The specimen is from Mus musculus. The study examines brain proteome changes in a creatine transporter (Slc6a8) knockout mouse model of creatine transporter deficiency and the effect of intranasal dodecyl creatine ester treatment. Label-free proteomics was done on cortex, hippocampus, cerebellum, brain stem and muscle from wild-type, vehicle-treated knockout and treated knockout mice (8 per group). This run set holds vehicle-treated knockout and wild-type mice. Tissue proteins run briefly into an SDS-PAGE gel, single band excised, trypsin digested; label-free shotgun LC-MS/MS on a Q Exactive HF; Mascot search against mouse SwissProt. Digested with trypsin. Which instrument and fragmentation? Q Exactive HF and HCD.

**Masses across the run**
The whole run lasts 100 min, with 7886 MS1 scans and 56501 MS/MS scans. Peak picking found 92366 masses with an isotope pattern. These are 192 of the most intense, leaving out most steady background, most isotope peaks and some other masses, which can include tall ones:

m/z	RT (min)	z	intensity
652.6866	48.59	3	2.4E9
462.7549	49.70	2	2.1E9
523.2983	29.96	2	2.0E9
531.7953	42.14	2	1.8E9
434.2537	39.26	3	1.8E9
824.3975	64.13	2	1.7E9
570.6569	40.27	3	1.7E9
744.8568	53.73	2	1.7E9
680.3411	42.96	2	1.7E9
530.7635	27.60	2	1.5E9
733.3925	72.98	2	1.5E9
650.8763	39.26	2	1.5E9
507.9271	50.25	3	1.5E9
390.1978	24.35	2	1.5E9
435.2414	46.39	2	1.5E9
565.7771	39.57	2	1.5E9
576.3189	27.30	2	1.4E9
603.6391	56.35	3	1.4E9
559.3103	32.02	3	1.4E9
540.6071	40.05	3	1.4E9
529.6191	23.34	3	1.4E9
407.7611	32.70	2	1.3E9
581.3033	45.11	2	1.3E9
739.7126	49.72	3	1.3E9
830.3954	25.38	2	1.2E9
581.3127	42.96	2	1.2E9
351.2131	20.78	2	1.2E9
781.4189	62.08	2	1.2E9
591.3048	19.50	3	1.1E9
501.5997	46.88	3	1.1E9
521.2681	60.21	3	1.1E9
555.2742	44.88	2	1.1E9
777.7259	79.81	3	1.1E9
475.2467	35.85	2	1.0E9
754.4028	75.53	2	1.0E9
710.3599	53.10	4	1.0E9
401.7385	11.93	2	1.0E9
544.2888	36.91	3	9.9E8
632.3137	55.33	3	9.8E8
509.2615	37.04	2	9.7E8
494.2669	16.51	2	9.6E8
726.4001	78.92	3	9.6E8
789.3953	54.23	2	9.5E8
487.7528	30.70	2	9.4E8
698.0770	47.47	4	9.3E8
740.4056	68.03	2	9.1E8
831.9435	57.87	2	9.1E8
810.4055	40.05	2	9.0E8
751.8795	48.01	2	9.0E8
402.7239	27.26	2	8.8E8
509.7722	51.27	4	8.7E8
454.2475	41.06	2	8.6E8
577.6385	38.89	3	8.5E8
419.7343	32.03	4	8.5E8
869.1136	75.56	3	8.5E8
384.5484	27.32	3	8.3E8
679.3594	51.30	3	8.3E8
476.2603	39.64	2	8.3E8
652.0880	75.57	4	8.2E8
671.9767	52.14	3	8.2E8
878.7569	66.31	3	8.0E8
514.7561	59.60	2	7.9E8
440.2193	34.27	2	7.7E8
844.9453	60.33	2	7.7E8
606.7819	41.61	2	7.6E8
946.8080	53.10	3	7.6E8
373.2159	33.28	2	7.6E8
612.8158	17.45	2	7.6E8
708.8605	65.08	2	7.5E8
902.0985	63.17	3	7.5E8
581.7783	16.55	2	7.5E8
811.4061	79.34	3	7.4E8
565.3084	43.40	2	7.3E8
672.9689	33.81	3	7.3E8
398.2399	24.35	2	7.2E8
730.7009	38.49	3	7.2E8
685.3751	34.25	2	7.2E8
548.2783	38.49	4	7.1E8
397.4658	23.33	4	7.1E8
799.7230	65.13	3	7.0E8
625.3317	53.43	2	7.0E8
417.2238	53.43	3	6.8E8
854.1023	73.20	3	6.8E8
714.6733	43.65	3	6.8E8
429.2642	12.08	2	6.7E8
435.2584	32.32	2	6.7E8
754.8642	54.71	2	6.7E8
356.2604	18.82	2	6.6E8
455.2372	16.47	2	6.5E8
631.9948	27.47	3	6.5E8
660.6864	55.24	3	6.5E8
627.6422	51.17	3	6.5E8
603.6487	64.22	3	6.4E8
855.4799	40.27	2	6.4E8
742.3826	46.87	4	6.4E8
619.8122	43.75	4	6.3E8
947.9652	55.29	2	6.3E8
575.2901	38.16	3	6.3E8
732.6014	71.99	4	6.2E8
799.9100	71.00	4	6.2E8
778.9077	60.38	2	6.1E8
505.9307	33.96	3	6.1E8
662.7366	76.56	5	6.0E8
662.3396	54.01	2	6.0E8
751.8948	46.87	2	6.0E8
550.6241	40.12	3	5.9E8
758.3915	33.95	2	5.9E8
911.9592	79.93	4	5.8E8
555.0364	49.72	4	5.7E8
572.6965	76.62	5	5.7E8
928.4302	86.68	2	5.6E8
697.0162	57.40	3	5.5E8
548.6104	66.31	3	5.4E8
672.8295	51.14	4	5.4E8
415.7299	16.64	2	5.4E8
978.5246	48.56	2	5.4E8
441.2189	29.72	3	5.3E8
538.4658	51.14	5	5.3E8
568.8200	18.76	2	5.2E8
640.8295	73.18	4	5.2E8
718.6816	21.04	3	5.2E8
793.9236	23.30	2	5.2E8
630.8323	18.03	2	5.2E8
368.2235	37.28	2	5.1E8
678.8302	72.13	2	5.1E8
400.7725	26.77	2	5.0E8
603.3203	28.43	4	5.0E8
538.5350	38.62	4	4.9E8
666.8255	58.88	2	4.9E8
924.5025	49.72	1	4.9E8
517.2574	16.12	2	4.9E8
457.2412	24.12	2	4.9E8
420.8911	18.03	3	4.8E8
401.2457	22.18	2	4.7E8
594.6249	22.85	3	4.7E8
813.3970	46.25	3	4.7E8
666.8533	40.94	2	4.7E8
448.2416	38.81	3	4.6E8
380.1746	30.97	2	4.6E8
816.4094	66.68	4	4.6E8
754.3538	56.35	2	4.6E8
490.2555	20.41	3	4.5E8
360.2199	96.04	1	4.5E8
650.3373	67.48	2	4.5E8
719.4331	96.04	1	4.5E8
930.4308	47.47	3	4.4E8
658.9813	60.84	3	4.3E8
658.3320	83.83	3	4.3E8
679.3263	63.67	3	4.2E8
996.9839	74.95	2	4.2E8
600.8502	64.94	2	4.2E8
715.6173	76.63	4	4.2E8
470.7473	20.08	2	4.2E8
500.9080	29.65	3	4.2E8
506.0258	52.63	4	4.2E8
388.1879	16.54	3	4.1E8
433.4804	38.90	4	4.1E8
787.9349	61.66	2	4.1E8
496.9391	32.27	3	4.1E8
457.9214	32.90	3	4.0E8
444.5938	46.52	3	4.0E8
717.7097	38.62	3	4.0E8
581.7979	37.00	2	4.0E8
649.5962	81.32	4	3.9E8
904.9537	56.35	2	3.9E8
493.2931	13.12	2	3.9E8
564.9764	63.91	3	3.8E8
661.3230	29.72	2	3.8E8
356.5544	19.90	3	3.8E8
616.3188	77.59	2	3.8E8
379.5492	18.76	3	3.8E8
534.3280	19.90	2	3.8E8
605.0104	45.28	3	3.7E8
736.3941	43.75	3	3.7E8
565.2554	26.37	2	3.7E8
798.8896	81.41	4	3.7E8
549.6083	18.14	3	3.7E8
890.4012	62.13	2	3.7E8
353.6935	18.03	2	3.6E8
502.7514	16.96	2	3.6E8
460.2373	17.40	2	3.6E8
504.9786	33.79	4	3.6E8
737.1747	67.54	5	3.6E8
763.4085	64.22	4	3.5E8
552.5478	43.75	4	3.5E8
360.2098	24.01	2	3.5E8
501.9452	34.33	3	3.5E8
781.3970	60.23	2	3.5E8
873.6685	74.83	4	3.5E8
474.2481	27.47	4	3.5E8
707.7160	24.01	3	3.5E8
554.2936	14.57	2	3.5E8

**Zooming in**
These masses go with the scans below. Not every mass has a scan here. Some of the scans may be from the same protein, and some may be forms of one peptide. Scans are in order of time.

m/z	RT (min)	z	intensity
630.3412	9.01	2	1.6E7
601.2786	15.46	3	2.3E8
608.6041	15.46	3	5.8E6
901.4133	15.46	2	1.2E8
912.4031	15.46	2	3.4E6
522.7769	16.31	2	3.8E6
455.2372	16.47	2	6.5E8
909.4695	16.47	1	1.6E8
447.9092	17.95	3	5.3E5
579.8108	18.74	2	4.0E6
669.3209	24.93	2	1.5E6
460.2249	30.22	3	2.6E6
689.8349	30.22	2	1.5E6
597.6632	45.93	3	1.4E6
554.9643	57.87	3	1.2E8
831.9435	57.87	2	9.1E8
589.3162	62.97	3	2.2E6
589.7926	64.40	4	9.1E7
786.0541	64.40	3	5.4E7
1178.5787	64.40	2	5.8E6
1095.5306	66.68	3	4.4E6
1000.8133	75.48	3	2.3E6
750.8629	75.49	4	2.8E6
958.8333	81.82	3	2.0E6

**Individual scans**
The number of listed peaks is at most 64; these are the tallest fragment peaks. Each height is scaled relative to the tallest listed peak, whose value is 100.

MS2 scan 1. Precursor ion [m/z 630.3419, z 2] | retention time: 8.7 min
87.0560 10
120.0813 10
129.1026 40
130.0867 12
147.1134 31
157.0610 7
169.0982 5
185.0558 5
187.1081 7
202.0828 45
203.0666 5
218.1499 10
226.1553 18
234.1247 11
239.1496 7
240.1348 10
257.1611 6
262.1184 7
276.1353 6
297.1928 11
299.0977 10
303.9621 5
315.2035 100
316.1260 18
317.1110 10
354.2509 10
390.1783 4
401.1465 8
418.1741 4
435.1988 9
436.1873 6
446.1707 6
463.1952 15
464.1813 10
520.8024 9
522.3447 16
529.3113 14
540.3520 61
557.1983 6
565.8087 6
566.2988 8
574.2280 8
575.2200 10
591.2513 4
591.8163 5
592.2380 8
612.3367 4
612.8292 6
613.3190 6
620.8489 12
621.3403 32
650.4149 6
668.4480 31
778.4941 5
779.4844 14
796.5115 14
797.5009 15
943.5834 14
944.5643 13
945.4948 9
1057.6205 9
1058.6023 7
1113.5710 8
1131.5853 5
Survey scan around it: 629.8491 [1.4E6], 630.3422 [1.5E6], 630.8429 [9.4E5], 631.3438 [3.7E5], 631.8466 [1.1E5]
Matches:
#1 SN[+0.9840]NFQKPKPAK - 0.70
#2 SNNFQKPKPAK isolated at M+1 - 0.10
#3 SNN[+0.9840]FQKPKPAK - 0.10
Interpreted peaks, taking the likeliest candidate: 147.1134 y1; 218.1499 y2; 315.2035 y3; 540.3520 y5; 668.4480 y6; 796.5115 y7; 943.5834 y8; 1057.6205 y9; 529.3113 y9++; 203.0666 b2; 317.1110 b3; 464.1813 b4; 592.2380 b5; 1113.5710 b10; 129.1026 y1-H2O; 130.0867 y1-NH3; 297.1928 y3-H2O; 779.4844 y7-NH3; 520.8024 y9-NH3++; 185.0558 b2-H2O; 299.0977 b3-H2O; 446.1707 b4-H2O; 574.2280 b5-H2O; 436.1873 a4; 621.3403 prec-H2O++; 169.0982 int(PA); 226.1553 int(KP); 234.1247 int(NF-CO); 257.1611 int(QK); 262.1184 int(NF); 276.1353 int(FQ); 354.2509 int(KPK); 390.1783 int(NFQ); 87.0560 immonium N; 120.0813 immonium F

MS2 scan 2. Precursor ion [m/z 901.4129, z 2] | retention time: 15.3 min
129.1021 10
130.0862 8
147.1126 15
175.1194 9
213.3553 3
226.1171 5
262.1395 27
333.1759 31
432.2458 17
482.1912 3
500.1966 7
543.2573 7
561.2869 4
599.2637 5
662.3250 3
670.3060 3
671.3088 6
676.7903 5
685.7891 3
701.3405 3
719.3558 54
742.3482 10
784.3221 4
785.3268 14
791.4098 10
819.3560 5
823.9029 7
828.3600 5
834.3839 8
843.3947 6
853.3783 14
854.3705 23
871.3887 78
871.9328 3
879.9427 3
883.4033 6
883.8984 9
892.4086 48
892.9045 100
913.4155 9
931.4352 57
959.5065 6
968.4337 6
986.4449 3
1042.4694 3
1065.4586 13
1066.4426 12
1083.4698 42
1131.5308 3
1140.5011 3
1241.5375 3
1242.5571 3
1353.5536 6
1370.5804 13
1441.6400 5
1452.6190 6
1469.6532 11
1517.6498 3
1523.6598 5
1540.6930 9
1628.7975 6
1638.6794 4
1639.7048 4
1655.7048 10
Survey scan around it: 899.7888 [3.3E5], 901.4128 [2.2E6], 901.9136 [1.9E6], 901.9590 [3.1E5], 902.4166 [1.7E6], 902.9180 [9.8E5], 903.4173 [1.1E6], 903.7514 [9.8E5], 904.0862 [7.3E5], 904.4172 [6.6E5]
Matches:
#1 QREEQAEPDGTEVADK - 0.99
Interpreted peaks: 147.1126 y1; 262.1395 y2; 333.1759 y3; 432.2458 y4; 561.2869 y5; 719.3558 y7; 834.3839 y8; 931.4352 y9; 1517.6498 y14; 543.2573 b4; 671.3088 b5; 742.3482 b6; 871.3887 b7; 968.4337 b8; 1083.4698 b9; 1140.5011 b10; 1241.5375 b11; 1370.5804 b12; 685.7891 b12++; 1469.6532 b13; 1540.6930 b14; 1655.7048 b15; 828.3600 b15++; 129.1021 y1-H2O; 130.0862 y1-NH3; 701.3405 y7-H2O; 913.4155 y9-H2O; 1042.4694 y10-H2O; 1242.5571 y12-NH3; 853.3783 b7-H2O; 854.3705 b7-NH3; 1065.4586 b9-H2O; 1066.4426 b9-NH3; 1353.5536 b12-NH3; 676.7903 b12-H2O++; 1452.6190 b13-NH3; 1523.6598 b14-NH3; 1638.6794 b15-NH3; 819.3560 b15-H2O++; 843.3947 a7; 892.4086 prec-H2O++; 892.9045 prec-NH3++; 500.1966 int(PDGTE); 599.2637 int(PDGTEV)

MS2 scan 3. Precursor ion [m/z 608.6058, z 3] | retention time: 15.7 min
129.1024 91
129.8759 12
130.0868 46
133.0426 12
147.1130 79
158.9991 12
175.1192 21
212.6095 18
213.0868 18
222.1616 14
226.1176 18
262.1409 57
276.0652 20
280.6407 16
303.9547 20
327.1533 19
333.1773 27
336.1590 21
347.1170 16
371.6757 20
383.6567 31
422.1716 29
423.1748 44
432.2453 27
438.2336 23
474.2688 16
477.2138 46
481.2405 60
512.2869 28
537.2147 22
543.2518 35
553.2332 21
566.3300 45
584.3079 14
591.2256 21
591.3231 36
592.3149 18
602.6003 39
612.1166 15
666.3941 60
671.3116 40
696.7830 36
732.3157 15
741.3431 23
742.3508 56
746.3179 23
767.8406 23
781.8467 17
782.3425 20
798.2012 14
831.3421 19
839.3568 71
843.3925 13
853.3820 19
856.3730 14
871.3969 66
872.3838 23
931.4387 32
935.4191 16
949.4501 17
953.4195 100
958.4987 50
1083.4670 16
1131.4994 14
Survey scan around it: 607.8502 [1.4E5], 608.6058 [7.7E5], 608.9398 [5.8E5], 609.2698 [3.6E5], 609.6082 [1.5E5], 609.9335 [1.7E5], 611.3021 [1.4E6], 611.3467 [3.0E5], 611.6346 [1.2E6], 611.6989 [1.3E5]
Compared with scan 2, this peptide measures about 21.98 Da heavier. Shared peaks include scan 2's b5, b6, b7, b9, y1, y2, y3 and y4. Moved by the same mass, divided by the ion's charge: that scan's b12++ to 696.7830, b15++ to 839.3568, y7 to 741.3431, y8 to 856.3730, y9 to 953.4195.
Matches:
#1 QREEQAEPDGTEVADK, carrying a sodium ion in place of a proton (+21.982 Da) at an undetermined site - 0.90
Interpreted peaks: 147.1130 y1; 262.1409 y2; 333.1773 y3; 432.2453 y4; 741.3431 y7; 856.3730 y8; 953.4195 y9; 477.2138 y9++; 543.2518 b4; 671.3116 b5; 336.1590 b5++; 742.3508 b6; 371.6757 b6++; 871.3969 b7; 1083.4670 b9; 696.7830 b12++; 746.3179 b13++; 781.8467 b14++; 839.3568 b15++; 129.1024 y1-H2O; 130.0868 y1-NH3; 935.4191 y9-H2O; 327.1533 b5-H2O++; 853.3820 b7-H2O; 843.3925 a7; 602.6003 prec-H2O+++; 213.0868 int(PD); 782.3425 b14++ isotope

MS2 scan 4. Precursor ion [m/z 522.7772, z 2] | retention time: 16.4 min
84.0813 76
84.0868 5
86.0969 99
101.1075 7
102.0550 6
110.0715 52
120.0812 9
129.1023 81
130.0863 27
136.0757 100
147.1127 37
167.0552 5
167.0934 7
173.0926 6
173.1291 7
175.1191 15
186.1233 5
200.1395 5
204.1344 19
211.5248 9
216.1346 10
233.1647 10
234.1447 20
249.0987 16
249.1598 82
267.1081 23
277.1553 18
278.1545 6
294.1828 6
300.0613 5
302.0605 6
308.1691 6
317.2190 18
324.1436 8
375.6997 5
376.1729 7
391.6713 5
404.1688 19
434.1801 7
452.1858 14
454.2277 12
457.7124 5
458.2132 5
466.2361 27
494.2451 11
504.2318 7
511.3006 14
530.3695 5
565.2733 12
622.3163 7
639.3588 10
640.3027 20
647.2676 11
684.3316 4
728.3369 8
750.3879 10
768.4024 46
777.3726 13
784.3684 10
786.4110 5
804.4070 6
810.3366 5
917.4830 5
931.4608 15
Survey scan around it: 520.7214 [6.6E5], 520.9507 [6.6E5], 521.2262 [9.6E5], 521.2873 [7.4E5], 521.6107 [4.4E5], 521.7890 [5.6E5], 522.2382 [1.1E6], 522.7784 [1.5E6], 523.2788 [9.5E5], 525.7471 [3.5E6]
Matches:
#1 LYEQH[+57.0215]LGK - 0.90
Interpreted peaks: 147.1127 y1; 204.1344 y2; 317.2190 y3; 511.3006 y4; 639.3588 y5; 768.4024 y6; 931.4608 y7; 466.2361 y7++; 277.1553 b2; 728.3369 b5; 129.1023 y1-H2O; 130.0863 y1-NH3; 186.1233 y2-H2O; 750.3879 y6-H2O; 375.6997 y6-H2O++; 249.1598 a2; 565.2733 int(EQH[+57.0215]L); 84.0813 immonium K-NH3; 86.0969 immonium L/I; 101.1075 immonium K; 102.0550 immonium E; 110.0715 immonium H; 136.0757 immonium Y

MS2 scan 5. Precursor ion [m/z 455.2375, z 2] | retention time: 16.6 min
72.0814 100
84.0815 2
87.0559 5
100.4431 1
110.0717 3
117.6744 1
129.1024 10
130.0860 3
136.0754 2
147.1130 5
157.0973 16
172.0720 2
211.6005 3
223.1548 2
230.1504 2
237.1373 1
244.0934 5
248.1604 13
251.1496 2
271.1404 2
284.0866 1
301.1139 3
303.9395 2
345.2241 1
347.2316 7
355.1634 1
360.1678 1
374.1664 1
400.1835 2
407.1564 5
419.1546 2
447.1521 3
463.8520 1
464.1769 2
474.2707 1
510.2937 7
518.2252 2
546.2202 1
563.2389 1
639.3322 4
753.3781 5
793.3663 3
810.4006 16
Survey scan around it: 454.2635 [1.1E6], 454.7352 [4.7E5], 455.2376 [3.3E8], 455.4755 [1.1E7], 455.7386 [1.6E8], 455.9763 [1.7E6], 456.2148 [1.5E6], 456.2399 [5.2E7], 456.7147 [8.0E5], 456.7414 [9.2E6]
Matches:
#1 VGNEYVTK - 0.99
Interpreted peaks: 147.1130 y1; 248.1604 y2; 347.2316 y3; 510.2937 y4; 639.3322 y5; 753.3781 y6; 810.4006 y7; 157.0973 b2; 271.1404 b3; 400.1835 b4; 130.0860 y1-NH3; 230.1504 y2-H2O; 793.3663 y7-NH3; 546.2202 b5-NH3; 129.1024 a2; 172.0720 int(GN); 244.0934 int(NE); 301.1139 int(GNE); 407.1564 int(NEY); 464.1769 int(GNEY); 72.0814 immonium V; 84.0815 immonium K-NH3; 87.0559 immonium N; 136.0754 immonium Y

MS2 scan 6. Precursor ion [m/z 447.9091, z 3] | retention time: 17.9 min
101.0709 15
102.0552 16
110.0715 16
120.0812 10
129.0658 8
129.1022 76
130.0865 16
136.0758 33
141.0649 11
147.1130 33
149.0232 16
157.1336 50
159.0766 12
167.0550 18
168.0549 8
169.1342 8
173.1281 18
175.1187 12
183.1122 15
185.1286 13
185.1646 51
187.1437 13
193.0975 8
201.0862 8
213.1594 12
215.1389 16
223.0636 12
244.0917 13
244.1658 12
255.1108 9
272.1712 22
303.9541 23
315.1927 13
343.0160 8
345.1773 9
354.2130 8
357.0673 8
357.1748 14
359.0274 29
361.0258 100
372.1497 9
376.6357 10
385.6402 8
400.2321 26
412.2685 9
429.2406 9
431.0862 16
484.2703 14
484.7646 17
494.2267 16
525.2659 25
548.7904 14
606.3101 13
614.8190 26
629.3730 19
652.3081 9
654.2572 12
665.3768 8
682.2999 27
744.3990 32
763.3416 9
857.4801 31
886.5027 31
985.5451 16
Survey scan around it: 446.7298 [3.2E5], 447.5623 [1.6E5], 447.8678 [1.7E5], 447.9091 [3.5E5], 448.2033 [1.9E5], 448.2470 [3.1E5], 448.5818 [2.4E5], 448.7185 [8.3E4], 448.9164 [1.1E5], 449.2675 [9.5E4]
Matches:
#1 IN[+0.9840]QQLDTKQPR - 0.85
#2 INQ[+0.9840]QLDTKQPR - 0.10
The peaks do not settle the modification site.
Interpreted peaks, taking the likeliest candidate: 175.1187 y1; 272.1712 y2; 400.2321 y3; 629.3730 y5; 315.1927 y5++; 744.3990 y6; 857.4801 y7; 429.2406 y7++; 985.5451 y8; 614.8190 y10++; 357.1748 b3; 484.2703 y8-H2O++; 484.7646 y8-NH3++; 548.7904 y9-NH3++; 606.3101 y10-NH3++; 345.1773 int(DTK); 354.2130 int(KQP); 372.1497 int(N[+0.9840]QQ); 101.0709 immonium Q

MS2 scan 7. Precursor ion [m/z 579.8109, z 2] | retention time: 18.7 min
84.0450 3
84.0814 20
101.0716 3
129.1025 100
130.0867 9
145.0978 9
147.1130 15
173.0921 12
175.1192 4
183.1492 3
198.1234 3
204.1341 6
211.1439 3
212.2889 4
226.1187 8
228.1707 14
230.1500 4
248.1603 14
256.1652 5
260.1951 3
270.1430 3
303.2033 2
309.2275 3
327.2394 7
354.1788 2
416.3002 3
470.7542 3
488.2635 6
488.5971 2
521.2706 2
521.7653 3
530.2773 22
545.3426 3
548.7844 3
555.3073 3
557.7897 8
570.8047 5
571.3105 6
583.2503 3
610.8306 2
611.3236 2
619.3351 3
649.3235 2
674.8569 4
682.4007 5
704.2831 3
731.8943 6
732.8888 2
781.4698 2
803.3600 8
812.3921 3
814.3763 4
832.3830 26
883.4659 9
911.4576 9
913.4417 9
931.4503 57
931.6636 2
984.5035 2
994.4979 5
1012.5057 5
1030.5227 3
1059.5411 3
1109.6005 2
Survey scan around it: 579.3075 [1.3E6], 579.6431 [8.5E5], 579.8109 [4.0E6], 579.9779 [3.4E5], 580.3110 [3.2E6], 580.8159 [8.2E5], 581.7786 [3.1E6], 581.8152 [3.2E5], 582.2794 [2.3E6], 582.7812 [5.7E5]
Against scan 5, this peptide measures about 249.15 Da heavier. The peaks in common include that scan's y1 and y2. Moved by the same mass: that scan's b4 to 649.3235 (b6 here), y7 to 1059.5411 (y9 here).
Matches:
#1 VKVGNEYVTK, carrying a sodium ion in place of a proton (+21.982 Da) at an undetermined site - 0.90
Interpreted peaks: 147.1130 y1; 248.1603 y2; 832.3830 y7; 931.4503 y8; 1059.5411 y9; 530.2773 y9++; 228.1707 b2; 327.2394 b3; 649.3235 b6; 812.3921 b7; 911.4576 b8; 1012.5057 b9; 129.1025 y1-H2O; 130.0867 y1-NH3; 230.1500 y2-H2O; 814.3763 y7-H2O; 913.4417 y8-H2O; 521.2706 y9-H2O++; 521.7653 y9-NH3++; 211.1439 b2-NH3; 309.2275 b3-H2O; 994.4979 b9-H2O; 883.4659 a8; 570.8047 prec-H2O++; 84.0814 immonium K-NH3; 571.3105 prec-H2O++ isotope

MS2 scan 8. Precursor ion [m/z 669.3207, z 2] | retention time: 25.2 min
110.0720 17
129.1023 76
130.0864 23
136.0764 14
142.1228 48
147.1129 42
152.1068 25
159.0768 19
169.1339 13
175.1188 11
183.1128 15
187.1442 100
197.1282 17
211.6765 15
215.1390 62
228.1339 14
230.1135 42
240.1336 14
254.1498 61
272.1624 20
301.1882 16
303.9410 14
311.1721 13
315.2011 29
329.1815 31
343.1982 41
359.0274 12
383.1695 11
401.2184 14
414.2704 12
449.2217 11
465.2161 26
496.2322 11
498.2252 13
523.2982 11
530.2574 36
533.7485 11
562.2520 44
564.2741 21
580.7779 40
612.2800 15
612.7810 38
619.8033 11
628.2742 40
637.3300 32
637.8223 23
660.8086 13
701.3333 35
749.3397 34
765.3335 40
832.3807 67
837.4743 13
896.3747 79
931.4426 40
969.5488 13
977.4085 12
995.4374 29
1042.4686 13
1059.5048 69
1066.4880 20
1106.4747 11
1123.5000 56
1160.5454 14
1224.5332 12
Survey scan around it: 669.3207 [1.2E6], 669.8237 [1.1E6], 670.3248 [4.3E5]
Matches:
#1 LTGAVMHYGNM[+15.9949]K - 0.95
Interpreted peaks: 147.1129 y1; 465.2161 y4; 628.2742 y5; 765.3335 y6; 383.1695 y6++; 896.3747 y7; 995.4374 y8; 498.2252 y8++; 1066.4880 y9; 533.7485 y9++; 1123.5000 y10; 562.2520 y10++; 1224.5332 y11; 612.7810 y11++; 215.1390 b2; 272.1624 b3; 343.1982 b4; 129.1023 y1-H2O; 130.0864 y1-NH3; 564.2741 y5-CH4SO; 701.3333 y6-CH4SO; 832.3807 y7-CH4SO; 931.4426 y8-CH4SO; 1059.5048 y10-CH4SO; 1106.4747 y10-NH3; 530.2574 y10-CH4SO++; 1160.5454 y11-CH4SO; 580.7779 y11-CH4SO++; 197.1282 b2-H2O; 254.1498 b3-H2O; 187.1442 a2; 315.2011 a4; 660.8086 prec-NH3++; 159.0768 int(TG); 228.1339 int(GAV); 230.1135 int(TGA); 329.1815 int(TGAV); 110.0720 immonium H; 136.0764 immonium Y

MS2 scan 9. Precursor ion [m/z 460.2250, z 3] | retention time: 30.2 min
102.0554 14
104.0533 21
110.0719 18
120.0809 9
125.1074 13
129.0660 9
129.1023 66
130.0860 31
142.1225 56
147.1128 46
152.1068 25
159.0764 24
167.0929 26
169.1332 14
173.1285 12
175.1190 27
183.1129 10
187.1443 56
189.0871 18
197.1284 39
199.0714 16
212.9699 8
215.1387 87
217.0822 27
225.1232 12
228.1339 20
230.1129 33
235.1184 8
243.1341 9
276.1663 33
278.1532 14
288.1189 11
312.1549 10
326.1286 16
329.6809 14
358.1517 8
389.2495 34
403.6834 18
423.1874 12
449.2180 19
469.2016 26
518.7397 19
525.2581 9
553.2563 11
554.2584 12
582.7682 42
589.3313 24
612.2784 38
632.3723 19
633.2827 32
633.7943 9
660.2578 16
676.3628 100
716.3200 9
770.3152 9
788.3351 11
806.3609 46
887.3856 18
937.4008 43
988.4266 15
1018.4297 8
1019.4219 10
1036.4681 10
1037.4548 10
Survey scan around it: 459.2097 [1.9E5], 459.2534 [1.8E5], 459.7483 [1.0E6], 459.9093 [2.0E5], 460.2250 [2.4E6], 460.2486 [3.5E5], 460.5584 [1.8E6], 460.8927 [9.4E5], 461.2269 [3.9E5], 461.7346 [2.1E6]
Against scan 8, this peptide measures about 41.03 Da heavier. The peaks in common include scan 8's b2 and y1. Moved by the same mass, divided by the ion's charge: that scan's y6 to 806.3609, y6++ to 403.6834, y7 to 937.4008, y8 to 1036.4681, y8++ to 518.7397.
Matches:
#1 LTGAVMH[+57.0215]YGNMK - 0.90
Interpreted peaks: 147.1128 y1; 278.1532 y2; 449.2180 y4; 612.2784 y5; 806.3609 y6; 403.6834 y6++; 937.4008 y7; 469.2016 y7++; 1036.4681 y8; 518.7397 y8++; 554.2584 y9++; 582.7682 y10++; 215.1387 b2; 129.1023 y1-H2O; 130.0860 y1-NH3; 197.1284 b2-H2O; 187.1443 a2; 129.0660 int(GA); 159.0764 int(TG); 228.1339 int(GAV); 230.1129 int(TGA); 326.1286 int(MH[+57.0215]); 358.1517 int(H[+57.0215]Y); 104.0533 immonium M; 110.0719 immonium H

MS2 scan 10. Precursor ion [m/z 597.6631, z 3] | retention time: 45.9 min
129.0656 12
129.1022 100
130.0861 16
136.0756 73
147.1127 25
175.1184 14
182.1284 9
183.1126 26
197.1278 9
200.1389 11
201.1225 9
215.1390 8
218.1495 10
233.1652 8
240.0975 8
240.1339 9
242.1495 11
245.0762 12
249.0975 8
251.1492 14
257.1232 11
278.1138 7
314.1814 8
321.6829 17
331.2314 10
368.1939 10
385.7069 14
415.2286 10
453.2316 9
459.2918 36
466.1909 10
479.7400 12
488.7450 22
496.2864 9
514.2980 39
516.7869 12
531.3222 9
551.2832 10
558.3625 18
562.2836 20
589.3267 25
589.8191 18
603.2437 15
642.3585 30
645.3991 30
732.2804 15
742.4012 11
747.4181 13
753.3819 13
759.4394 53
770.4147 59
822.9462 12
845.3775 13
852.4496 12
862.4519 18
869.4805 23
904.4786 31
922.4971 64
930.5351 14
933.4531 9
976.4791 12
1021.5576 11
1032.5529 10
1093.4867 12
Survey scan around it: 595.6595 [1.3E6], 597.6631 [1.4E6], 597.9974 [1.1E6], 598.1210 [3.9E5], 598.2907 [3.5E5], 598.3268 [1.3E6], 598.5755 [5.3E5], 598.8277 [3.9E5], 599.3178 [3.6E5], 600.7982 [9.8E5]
Matches:
#1 KGQTVQQVYNSVGALAK - 0.99
Interpreted peaks: 147.1127 y1; 218.1495 y2; 331.2314 y3; 459.2918 y5; 558.3625 y6; 645.3991 y7; 759.4394 y8; 922.4971 y9; 1021.5576 y10; 314.1814 b3; 415.2286 b4; 514.2980 b5; 642.3585 b6; 321.6829 b6++; 770.4147 b7; 385.7069 b7++; 869.4805 b8; 1032.5529 b9; 516.7869 b9++; 822.9462 b16++; 129.1022 y1-H2O; 130.0861 y1-NH3; 200.1389 y2-H2O; 201.1225 y2-NH3; 742.4012 y8-NH3; 904.4786 y9-H2O; 453.2316 y9-NH3++; 496.2864 b5-H2O; 753.3819 b7-NH3; 852.4496 b8-NH3; 129.0656 int(GA); 242.1495 int(GAL); 257.1232 int(QQ); 278.1138 int(YN); 136.0756 immonium Y

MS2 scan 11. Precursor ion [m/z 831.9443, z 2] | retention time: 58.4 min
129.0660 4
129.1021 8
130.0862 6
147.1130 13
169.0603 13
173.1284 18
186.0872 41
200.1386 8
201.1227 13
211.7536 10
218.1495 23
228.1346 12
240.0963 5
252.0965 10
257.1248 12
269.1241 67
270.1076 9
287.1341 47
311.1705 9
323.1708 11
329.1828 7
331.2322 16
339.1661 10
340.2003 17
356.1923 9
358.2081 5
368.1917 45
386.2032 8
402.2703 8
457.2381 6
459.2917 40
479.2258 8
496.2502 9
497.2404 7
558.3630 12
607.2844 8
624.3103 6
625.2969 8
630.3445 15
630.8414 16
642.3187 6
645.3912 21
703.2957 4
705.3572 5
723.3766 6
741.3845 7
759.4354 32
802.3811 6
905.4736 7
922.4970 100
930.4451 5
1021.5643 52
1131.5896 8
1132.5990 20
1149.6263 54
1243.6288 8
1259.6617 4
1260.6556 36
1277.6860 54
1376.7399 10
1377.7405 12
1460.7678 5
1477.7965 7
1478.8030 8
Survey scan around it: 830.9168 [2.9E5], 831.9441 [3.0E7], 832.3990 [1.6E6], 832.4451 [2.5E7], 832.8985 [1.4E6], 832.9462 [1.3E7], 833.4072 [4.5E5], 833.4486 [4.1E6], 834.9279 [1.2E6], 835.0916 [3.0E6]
Compared with scan 10, the neutral mass is about 128.09 Da lighter. The peaks in common include that scan's y2, y3, y5, y6, y7, y8, y9 and y10. Shifted by that mass: scan 10's b3 to 186.0872 (b2 here), b4 to 287.1341 (b3 here), b5 to 386.2032 (b4 here), b7 to 642.3187 (b6 here), b8 to 741.3845 (b7 here).
Matches:
#1 GQTVQQVYNSVGALAK - 0.99
Interpreted peaks: 147.1130 y1; 218.1495 y2; 331.2322 y3; 402.2703 y4; 459.2917 y5; 558.3630 y6; 645.3912 y7; 759.4354 y8; 922.4970 y9; 1021.5643 y10; 1149.6263 y11; 1277.6860 y12; 1376.7399 y13; 1477.7965 y14; 186.0872 b2; 287.1341 b3; 386.2032 b4; 642.3187 b6; 741.3845 b7; 129.1021 y1-H2O; 130.0862 y1-NH3; 200.1386 y2-H2O; 201.1227 y2-NH3; 905.4736 y9-NH3; 1132.5990 y11-NH3; 1259.6617 y12-H2O; 1260.6556 y12-NH3; 630.3445 y12-H2O++; 1460.7678 y14-NH3; 169.0603 b2-NH3; 269.1241 b3-H2O; 270.1076 b3-NH3; 368.1917 b4-H2O; 496.2502 b5-H2O; 624.3103 b6-H2O; 625.2969 b6-NH3; 723.3766 b7-H2O; 358.2081 a4; 129.0660 int(GA); 228.1346 int(VQ); 257.1248 int(QQ); 311.1705 int(QTV-H2O); 329.1828 int(QTV); 356.1923 int(VQQ); 457.2381 int(QTVQ); 630.8414 y12-H2O++ isotope; 1377.7405 y13 isotope; 1478.8030 y14 isotope

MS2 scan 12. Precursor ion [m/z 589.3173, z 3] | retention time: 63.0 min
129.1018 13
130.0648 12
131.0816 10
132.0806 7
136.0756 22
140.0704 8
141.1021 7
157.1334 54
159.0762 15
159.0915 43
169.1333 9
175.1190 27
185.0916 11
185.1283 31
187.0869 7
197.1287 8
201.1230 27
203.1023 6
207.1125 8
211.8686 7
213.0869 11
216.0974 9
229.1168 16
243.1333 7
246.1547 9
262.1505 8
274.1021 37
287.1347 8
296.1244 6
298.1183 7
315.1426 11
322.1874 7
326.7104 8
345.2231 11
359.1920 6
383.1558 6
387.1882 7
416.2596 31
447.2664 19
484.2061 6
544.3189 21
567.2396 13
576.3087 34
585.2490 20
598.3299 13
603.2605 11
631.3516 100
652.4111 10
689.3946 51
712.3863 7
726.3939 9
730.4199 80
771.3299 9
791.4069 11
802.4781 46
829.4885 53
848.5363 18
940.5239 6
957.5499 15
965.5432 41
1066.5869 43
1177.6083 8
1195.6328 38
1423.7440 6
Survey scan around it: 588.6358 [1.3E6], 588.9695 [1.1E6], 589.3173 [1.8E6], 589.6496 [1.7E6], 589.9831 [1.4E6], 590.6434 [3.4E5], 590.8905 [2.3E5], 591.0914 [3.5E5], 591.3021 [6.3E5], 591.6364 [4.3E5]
Matches:
#1 LASADIETYLLEK[+57.0215]SR - 0.90
Interpreted peaks: 175.1190 y1; 262.1505 y2; 447.2664 y3; 576.3087 y4; 689.3946 y5; 802.4781 y6; 965.5432 y7; 1066.5869 y8; 1195.6328 y9; 1423.7440 y11; 791.4069 y13++; 185.1283 b2; 1177.6083 y9-H2O; 157.1334 a2; 274.1021 int(SAD); 387.1882 int(SADI); 136.0756 immonium Y

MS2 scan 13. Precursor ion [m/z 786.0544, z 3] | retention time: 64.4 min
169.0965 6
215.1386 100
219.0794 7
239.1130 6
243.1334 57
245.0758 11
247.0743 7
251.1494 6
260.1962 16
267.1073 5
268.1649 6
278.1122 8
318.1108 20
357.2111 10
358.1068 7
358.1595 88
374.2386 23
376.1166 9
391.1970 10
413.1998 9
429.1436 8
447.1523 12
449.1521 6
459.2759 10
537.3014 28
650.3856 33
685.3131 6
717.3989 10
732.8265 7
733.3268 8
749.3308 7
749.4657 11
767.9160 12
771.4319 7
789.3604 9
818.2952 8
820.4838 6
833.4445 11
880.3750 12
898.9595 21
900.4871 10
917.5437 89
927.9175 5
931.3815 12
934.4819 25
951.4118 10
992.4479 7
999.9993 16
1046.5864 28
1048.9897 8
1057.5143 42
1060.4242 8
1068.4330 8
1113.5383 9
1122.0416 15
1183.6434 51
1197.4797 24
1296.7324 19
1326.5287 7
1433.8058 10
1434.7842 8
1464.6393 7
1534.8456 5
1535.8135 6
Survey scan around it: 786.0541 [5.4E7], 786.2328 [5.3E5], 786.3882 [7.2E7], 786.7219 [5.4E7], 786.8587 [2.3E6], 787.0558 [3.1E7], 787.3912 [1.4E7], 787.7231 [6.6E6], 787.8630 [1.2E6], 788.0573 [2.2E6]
Matches:
#1 IEDMAMMTHLHEPAVLYNLK - 0.99
Interpreted peaks: 260.1962 y2; 374.2386 y3; 537.3014 y4; 650.3856 y5; 820.4838 y7; 917.5437 y8; 459.2759 y8++; 1046.5864 y9; 1183.6434 y10; 1296.7324 y11; 1433.8058 y12; 717.3989 y12++; 1534.8456 y13; 767.9160 y13++; 833.4445 y14++; 898.9595 y15++; 934.4819 y16++; 999.9993 y17++; 1057.5143 y18++; 1122.0416 y19++; 243.1334 b2; 358.1595 b3; 1060.4242 b9; 1048.9897 b18++; 357.2111 y3-NH3; 215.1386 a2; 169.0965 int(PA); 219.0794 int(DM-CO); 239.1130 int(TH); 245.0758 int(ED); 247.0743 int(DM); 251.1494 int(HL); 267.1073 int(HE); 268.1649 int(PAV); 278.1122 int(YN); 318.1108 int(DMA); 358.1068 int(EDM-H2O); 376.1166 int(EDM); 391.1970 int(LYN); 447.1523 int(EDMA); 449.1521 int(DMAM)

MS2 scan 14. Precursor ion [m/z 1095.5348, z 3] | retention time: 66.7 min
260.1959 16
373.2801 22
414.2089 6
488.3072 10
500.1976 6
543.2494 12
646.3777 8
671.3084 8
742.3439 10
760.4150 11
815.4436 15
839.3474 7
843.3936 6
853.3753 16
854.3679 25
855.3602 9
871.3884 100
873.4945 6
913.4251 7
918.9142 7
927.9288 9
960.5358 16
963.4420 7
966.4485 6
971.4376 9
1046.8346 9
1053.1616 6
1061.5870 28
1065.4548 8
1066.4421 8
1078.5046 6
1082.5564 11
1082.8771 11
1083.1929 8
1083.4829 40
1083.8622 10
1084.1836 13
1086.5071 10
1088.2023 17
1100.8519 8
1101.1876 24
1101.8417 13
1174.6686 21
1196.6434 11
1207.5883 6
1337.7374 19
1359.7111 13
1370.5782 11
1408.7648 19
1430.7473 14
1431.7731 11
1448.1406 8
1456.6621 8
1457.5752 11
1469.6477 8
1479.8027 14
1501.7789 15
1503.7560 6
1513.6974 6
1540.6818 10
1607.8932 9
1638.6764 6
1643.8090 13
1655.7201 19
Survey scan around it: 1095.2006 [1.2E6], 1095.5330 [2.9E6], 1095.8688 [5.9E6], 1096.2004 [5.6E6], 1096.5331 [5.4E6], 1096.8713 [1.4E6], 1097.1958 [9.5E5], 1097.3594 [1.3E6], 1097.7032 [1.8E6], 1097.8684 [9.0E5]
Matches: unknown

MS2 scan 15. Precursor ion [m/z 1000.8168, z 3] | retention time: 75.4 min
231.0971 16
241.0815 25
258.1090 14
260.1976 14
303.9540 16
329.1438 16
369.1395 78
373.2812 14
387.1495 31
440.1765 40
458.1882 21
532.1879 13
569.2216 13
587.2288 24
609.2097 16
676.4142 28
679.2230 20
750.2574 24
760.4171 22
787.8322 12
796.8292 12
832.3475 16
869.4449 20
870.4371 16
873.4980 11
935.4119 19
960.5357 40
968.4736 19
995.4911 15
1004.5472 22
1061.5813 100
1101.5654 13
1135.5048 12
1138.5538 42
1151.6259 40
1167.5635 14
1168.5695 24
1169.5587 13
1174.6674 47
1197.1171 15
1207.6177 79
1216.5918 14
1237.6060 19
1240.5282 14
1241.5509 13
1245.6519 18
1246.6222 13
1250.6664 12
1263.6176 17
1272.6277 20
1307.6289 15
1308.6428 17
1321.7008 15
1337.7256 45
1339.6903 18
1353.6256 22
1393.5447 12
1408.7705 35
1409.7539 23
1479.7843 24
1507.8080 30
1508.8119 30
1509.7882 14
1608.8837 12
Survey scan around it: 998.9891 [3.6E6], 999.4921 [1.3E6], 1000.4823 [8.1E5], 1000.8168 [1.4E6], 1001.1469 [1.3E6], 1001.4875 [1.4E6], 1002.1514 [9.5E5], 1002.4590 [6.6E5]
Matches:
#1 EEQAEPDGTEVADKAAYLTSLNSADLLK with a sodium ion in place of a proton (+21.982 Da) (unlocalised) - 0.90
Interpreted peaks: 260.1976 y2; 373.2812 y3; 760.4171 y7; 873.4980 y8; 960.5357 y9; 1061.5813 y10; 1174.6674 y11; 1337.7256 y12; 1408.7705 y13; 1479.7843 y14; 1101.5654 y21++; 1207.6177 y23++; 1307.6289 y25++; 387.1495 b3; 458.1882 b4; 587.2288 b5; 1393.5447 b13; 796.8292 b15++; 832.3475 b16++; 1263.6176 y24-NH3++; 241.0815 b2-H2O; 369.1395 b3-H2O; 440.1765 b4-H2O; 569.2216 b5-H2O; 787.8322 b15-H2O++; 231.0971 a2; 258.1090 int(EQ); 329.1438 int(EQA)

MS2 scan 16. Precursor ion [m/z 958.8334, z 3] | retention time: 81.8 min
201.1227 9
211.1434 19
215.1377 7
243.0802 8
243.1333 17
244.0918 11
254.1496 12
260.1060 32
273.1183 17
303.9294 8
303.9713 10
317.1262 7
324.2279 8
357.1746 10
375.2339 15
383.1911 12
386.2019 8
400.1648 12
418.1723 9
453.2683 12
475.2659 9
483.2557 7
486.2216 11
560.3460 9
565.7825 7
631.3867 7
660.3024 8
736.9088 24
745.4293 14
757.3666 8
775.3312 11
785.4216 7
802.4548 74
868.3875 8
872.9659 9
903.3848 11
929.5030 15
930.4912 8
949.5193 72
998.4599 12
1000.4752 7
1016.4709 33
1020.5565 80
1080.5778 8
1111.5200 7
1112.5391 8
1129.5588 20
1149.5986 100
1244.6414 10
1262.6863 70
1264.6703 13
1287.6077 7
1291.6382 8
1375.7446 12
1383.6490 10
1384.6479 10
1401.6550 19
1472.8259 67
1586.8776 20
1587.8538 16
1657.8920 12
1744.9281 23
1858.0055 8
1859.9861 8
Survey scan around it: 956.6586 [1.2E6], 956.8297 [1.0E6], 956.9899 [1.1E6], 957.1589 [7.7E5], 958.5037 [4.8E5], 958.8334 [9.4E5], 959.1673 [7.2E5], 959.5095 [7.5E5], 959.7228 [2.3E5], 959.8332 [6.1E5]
Matches: not identified

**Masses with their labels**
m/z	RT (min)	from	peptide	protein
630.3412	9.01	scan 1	SN[+0.9840]NFQKPKPAK (modification uncertain)	Myh4 (or a close relative)
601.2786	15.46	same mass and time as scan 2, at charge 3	QREEQAEPDGTEVADK	Myh4 (or a close relative)
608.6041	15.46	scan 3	QREEQAEPDGTEVADK plus a sodium ion in place of a proton (+21.982 Da), site not determined	Myh4 (or a close relative)
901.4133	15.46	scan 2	QREEQAEPDGTEVADK	Myh4 (or a close relative)
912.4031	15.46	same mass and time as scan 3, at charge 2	QREEQAEPDGTEVADK, carrying a sodium ion in place of a proton (+21.982 Da) at an undetermined site	Myh4 (or a close relative)
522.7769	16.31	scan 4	LYEQH[+57.0215]LGK	Myh4 (or a close relative)
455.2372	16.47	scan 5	VGNEYVTK	Myh4 (or a close relative)
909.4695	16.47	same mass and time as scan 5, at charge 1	VGNEYVTK	Myh4 (or a close relative)
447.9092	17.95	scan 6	IN[+0.9840]QQLDTKQPR (site uncertain)	Myh4 (or a close relative)
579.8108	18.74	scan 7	VKVGNEYVTK, carrying a sodium ion in place of a proton (+21.982 Da) at an undetermined site	Myh4 (or a close relative)
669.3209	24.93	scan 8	LTGAVMHYGNM[+15.9949]K	Myh4 (or a close relative)
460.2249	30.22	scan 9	LTGAVMH[+57.0215]YGNMK	Myh4 (or a close relative)
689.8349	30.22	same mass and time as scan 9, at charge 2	LTGAVMH[+57.0215]YGNMK	Myh4 (or a close relative)
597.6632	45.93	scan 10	KGQTVQQVYNSVGALAK	Myh4 (or a close relative)
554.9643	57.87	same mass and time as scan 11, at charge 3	GQTVQQVYNSVGALAK	Myh4 (or a close relative)
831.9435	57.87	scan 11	GQTVQQVYNSVGALAK	Myh4 (or a close relative)
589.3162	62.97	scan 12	LASADIETYLLEK[+57.0215]SR	Myh4 (or a close relative)
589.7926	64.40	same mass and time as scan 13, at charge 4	IEDMAMMTHLHEPAVLYNLK	Myh4 (or a close relative)
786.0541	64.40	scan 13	IEDMAMMTHLHEPAVLYNLK	Myh4 (or a close relative)
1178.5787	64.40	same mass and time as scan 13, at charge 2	IEDMAMMTHLHEPAVLYNLK	Myh4 (or a close relative)
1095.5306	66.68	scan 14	unknown	-
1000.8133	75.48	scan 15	EEQAEPDGTEVADKAAYLTSLNSADLLK plus a sodium ion in place of a proton (+21.982 Da), site not determined	Myh4
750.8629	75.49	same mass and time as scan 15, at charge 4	EEQAEPDGTEVADKAAYLTSLNSADLLK and a sodium ion in place of a proton (+21.982 Da), position not fixed by the fragments	Myh4
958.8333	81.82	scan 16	unknown	-

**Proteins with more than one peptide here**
- Scans 1, 2, 3, 4, 5, 6, 7, 8, 9, 10, 11, 12, 13 and 15: 12 peptides of Myosin-4 (Myh4, Q5SX39). These scans cover residues 88-107, 261-275, 355-366, 371-400, 407-432, 446-456 and 555-573 of its 1939 residues. 11 of the peptides could also come from a close relative.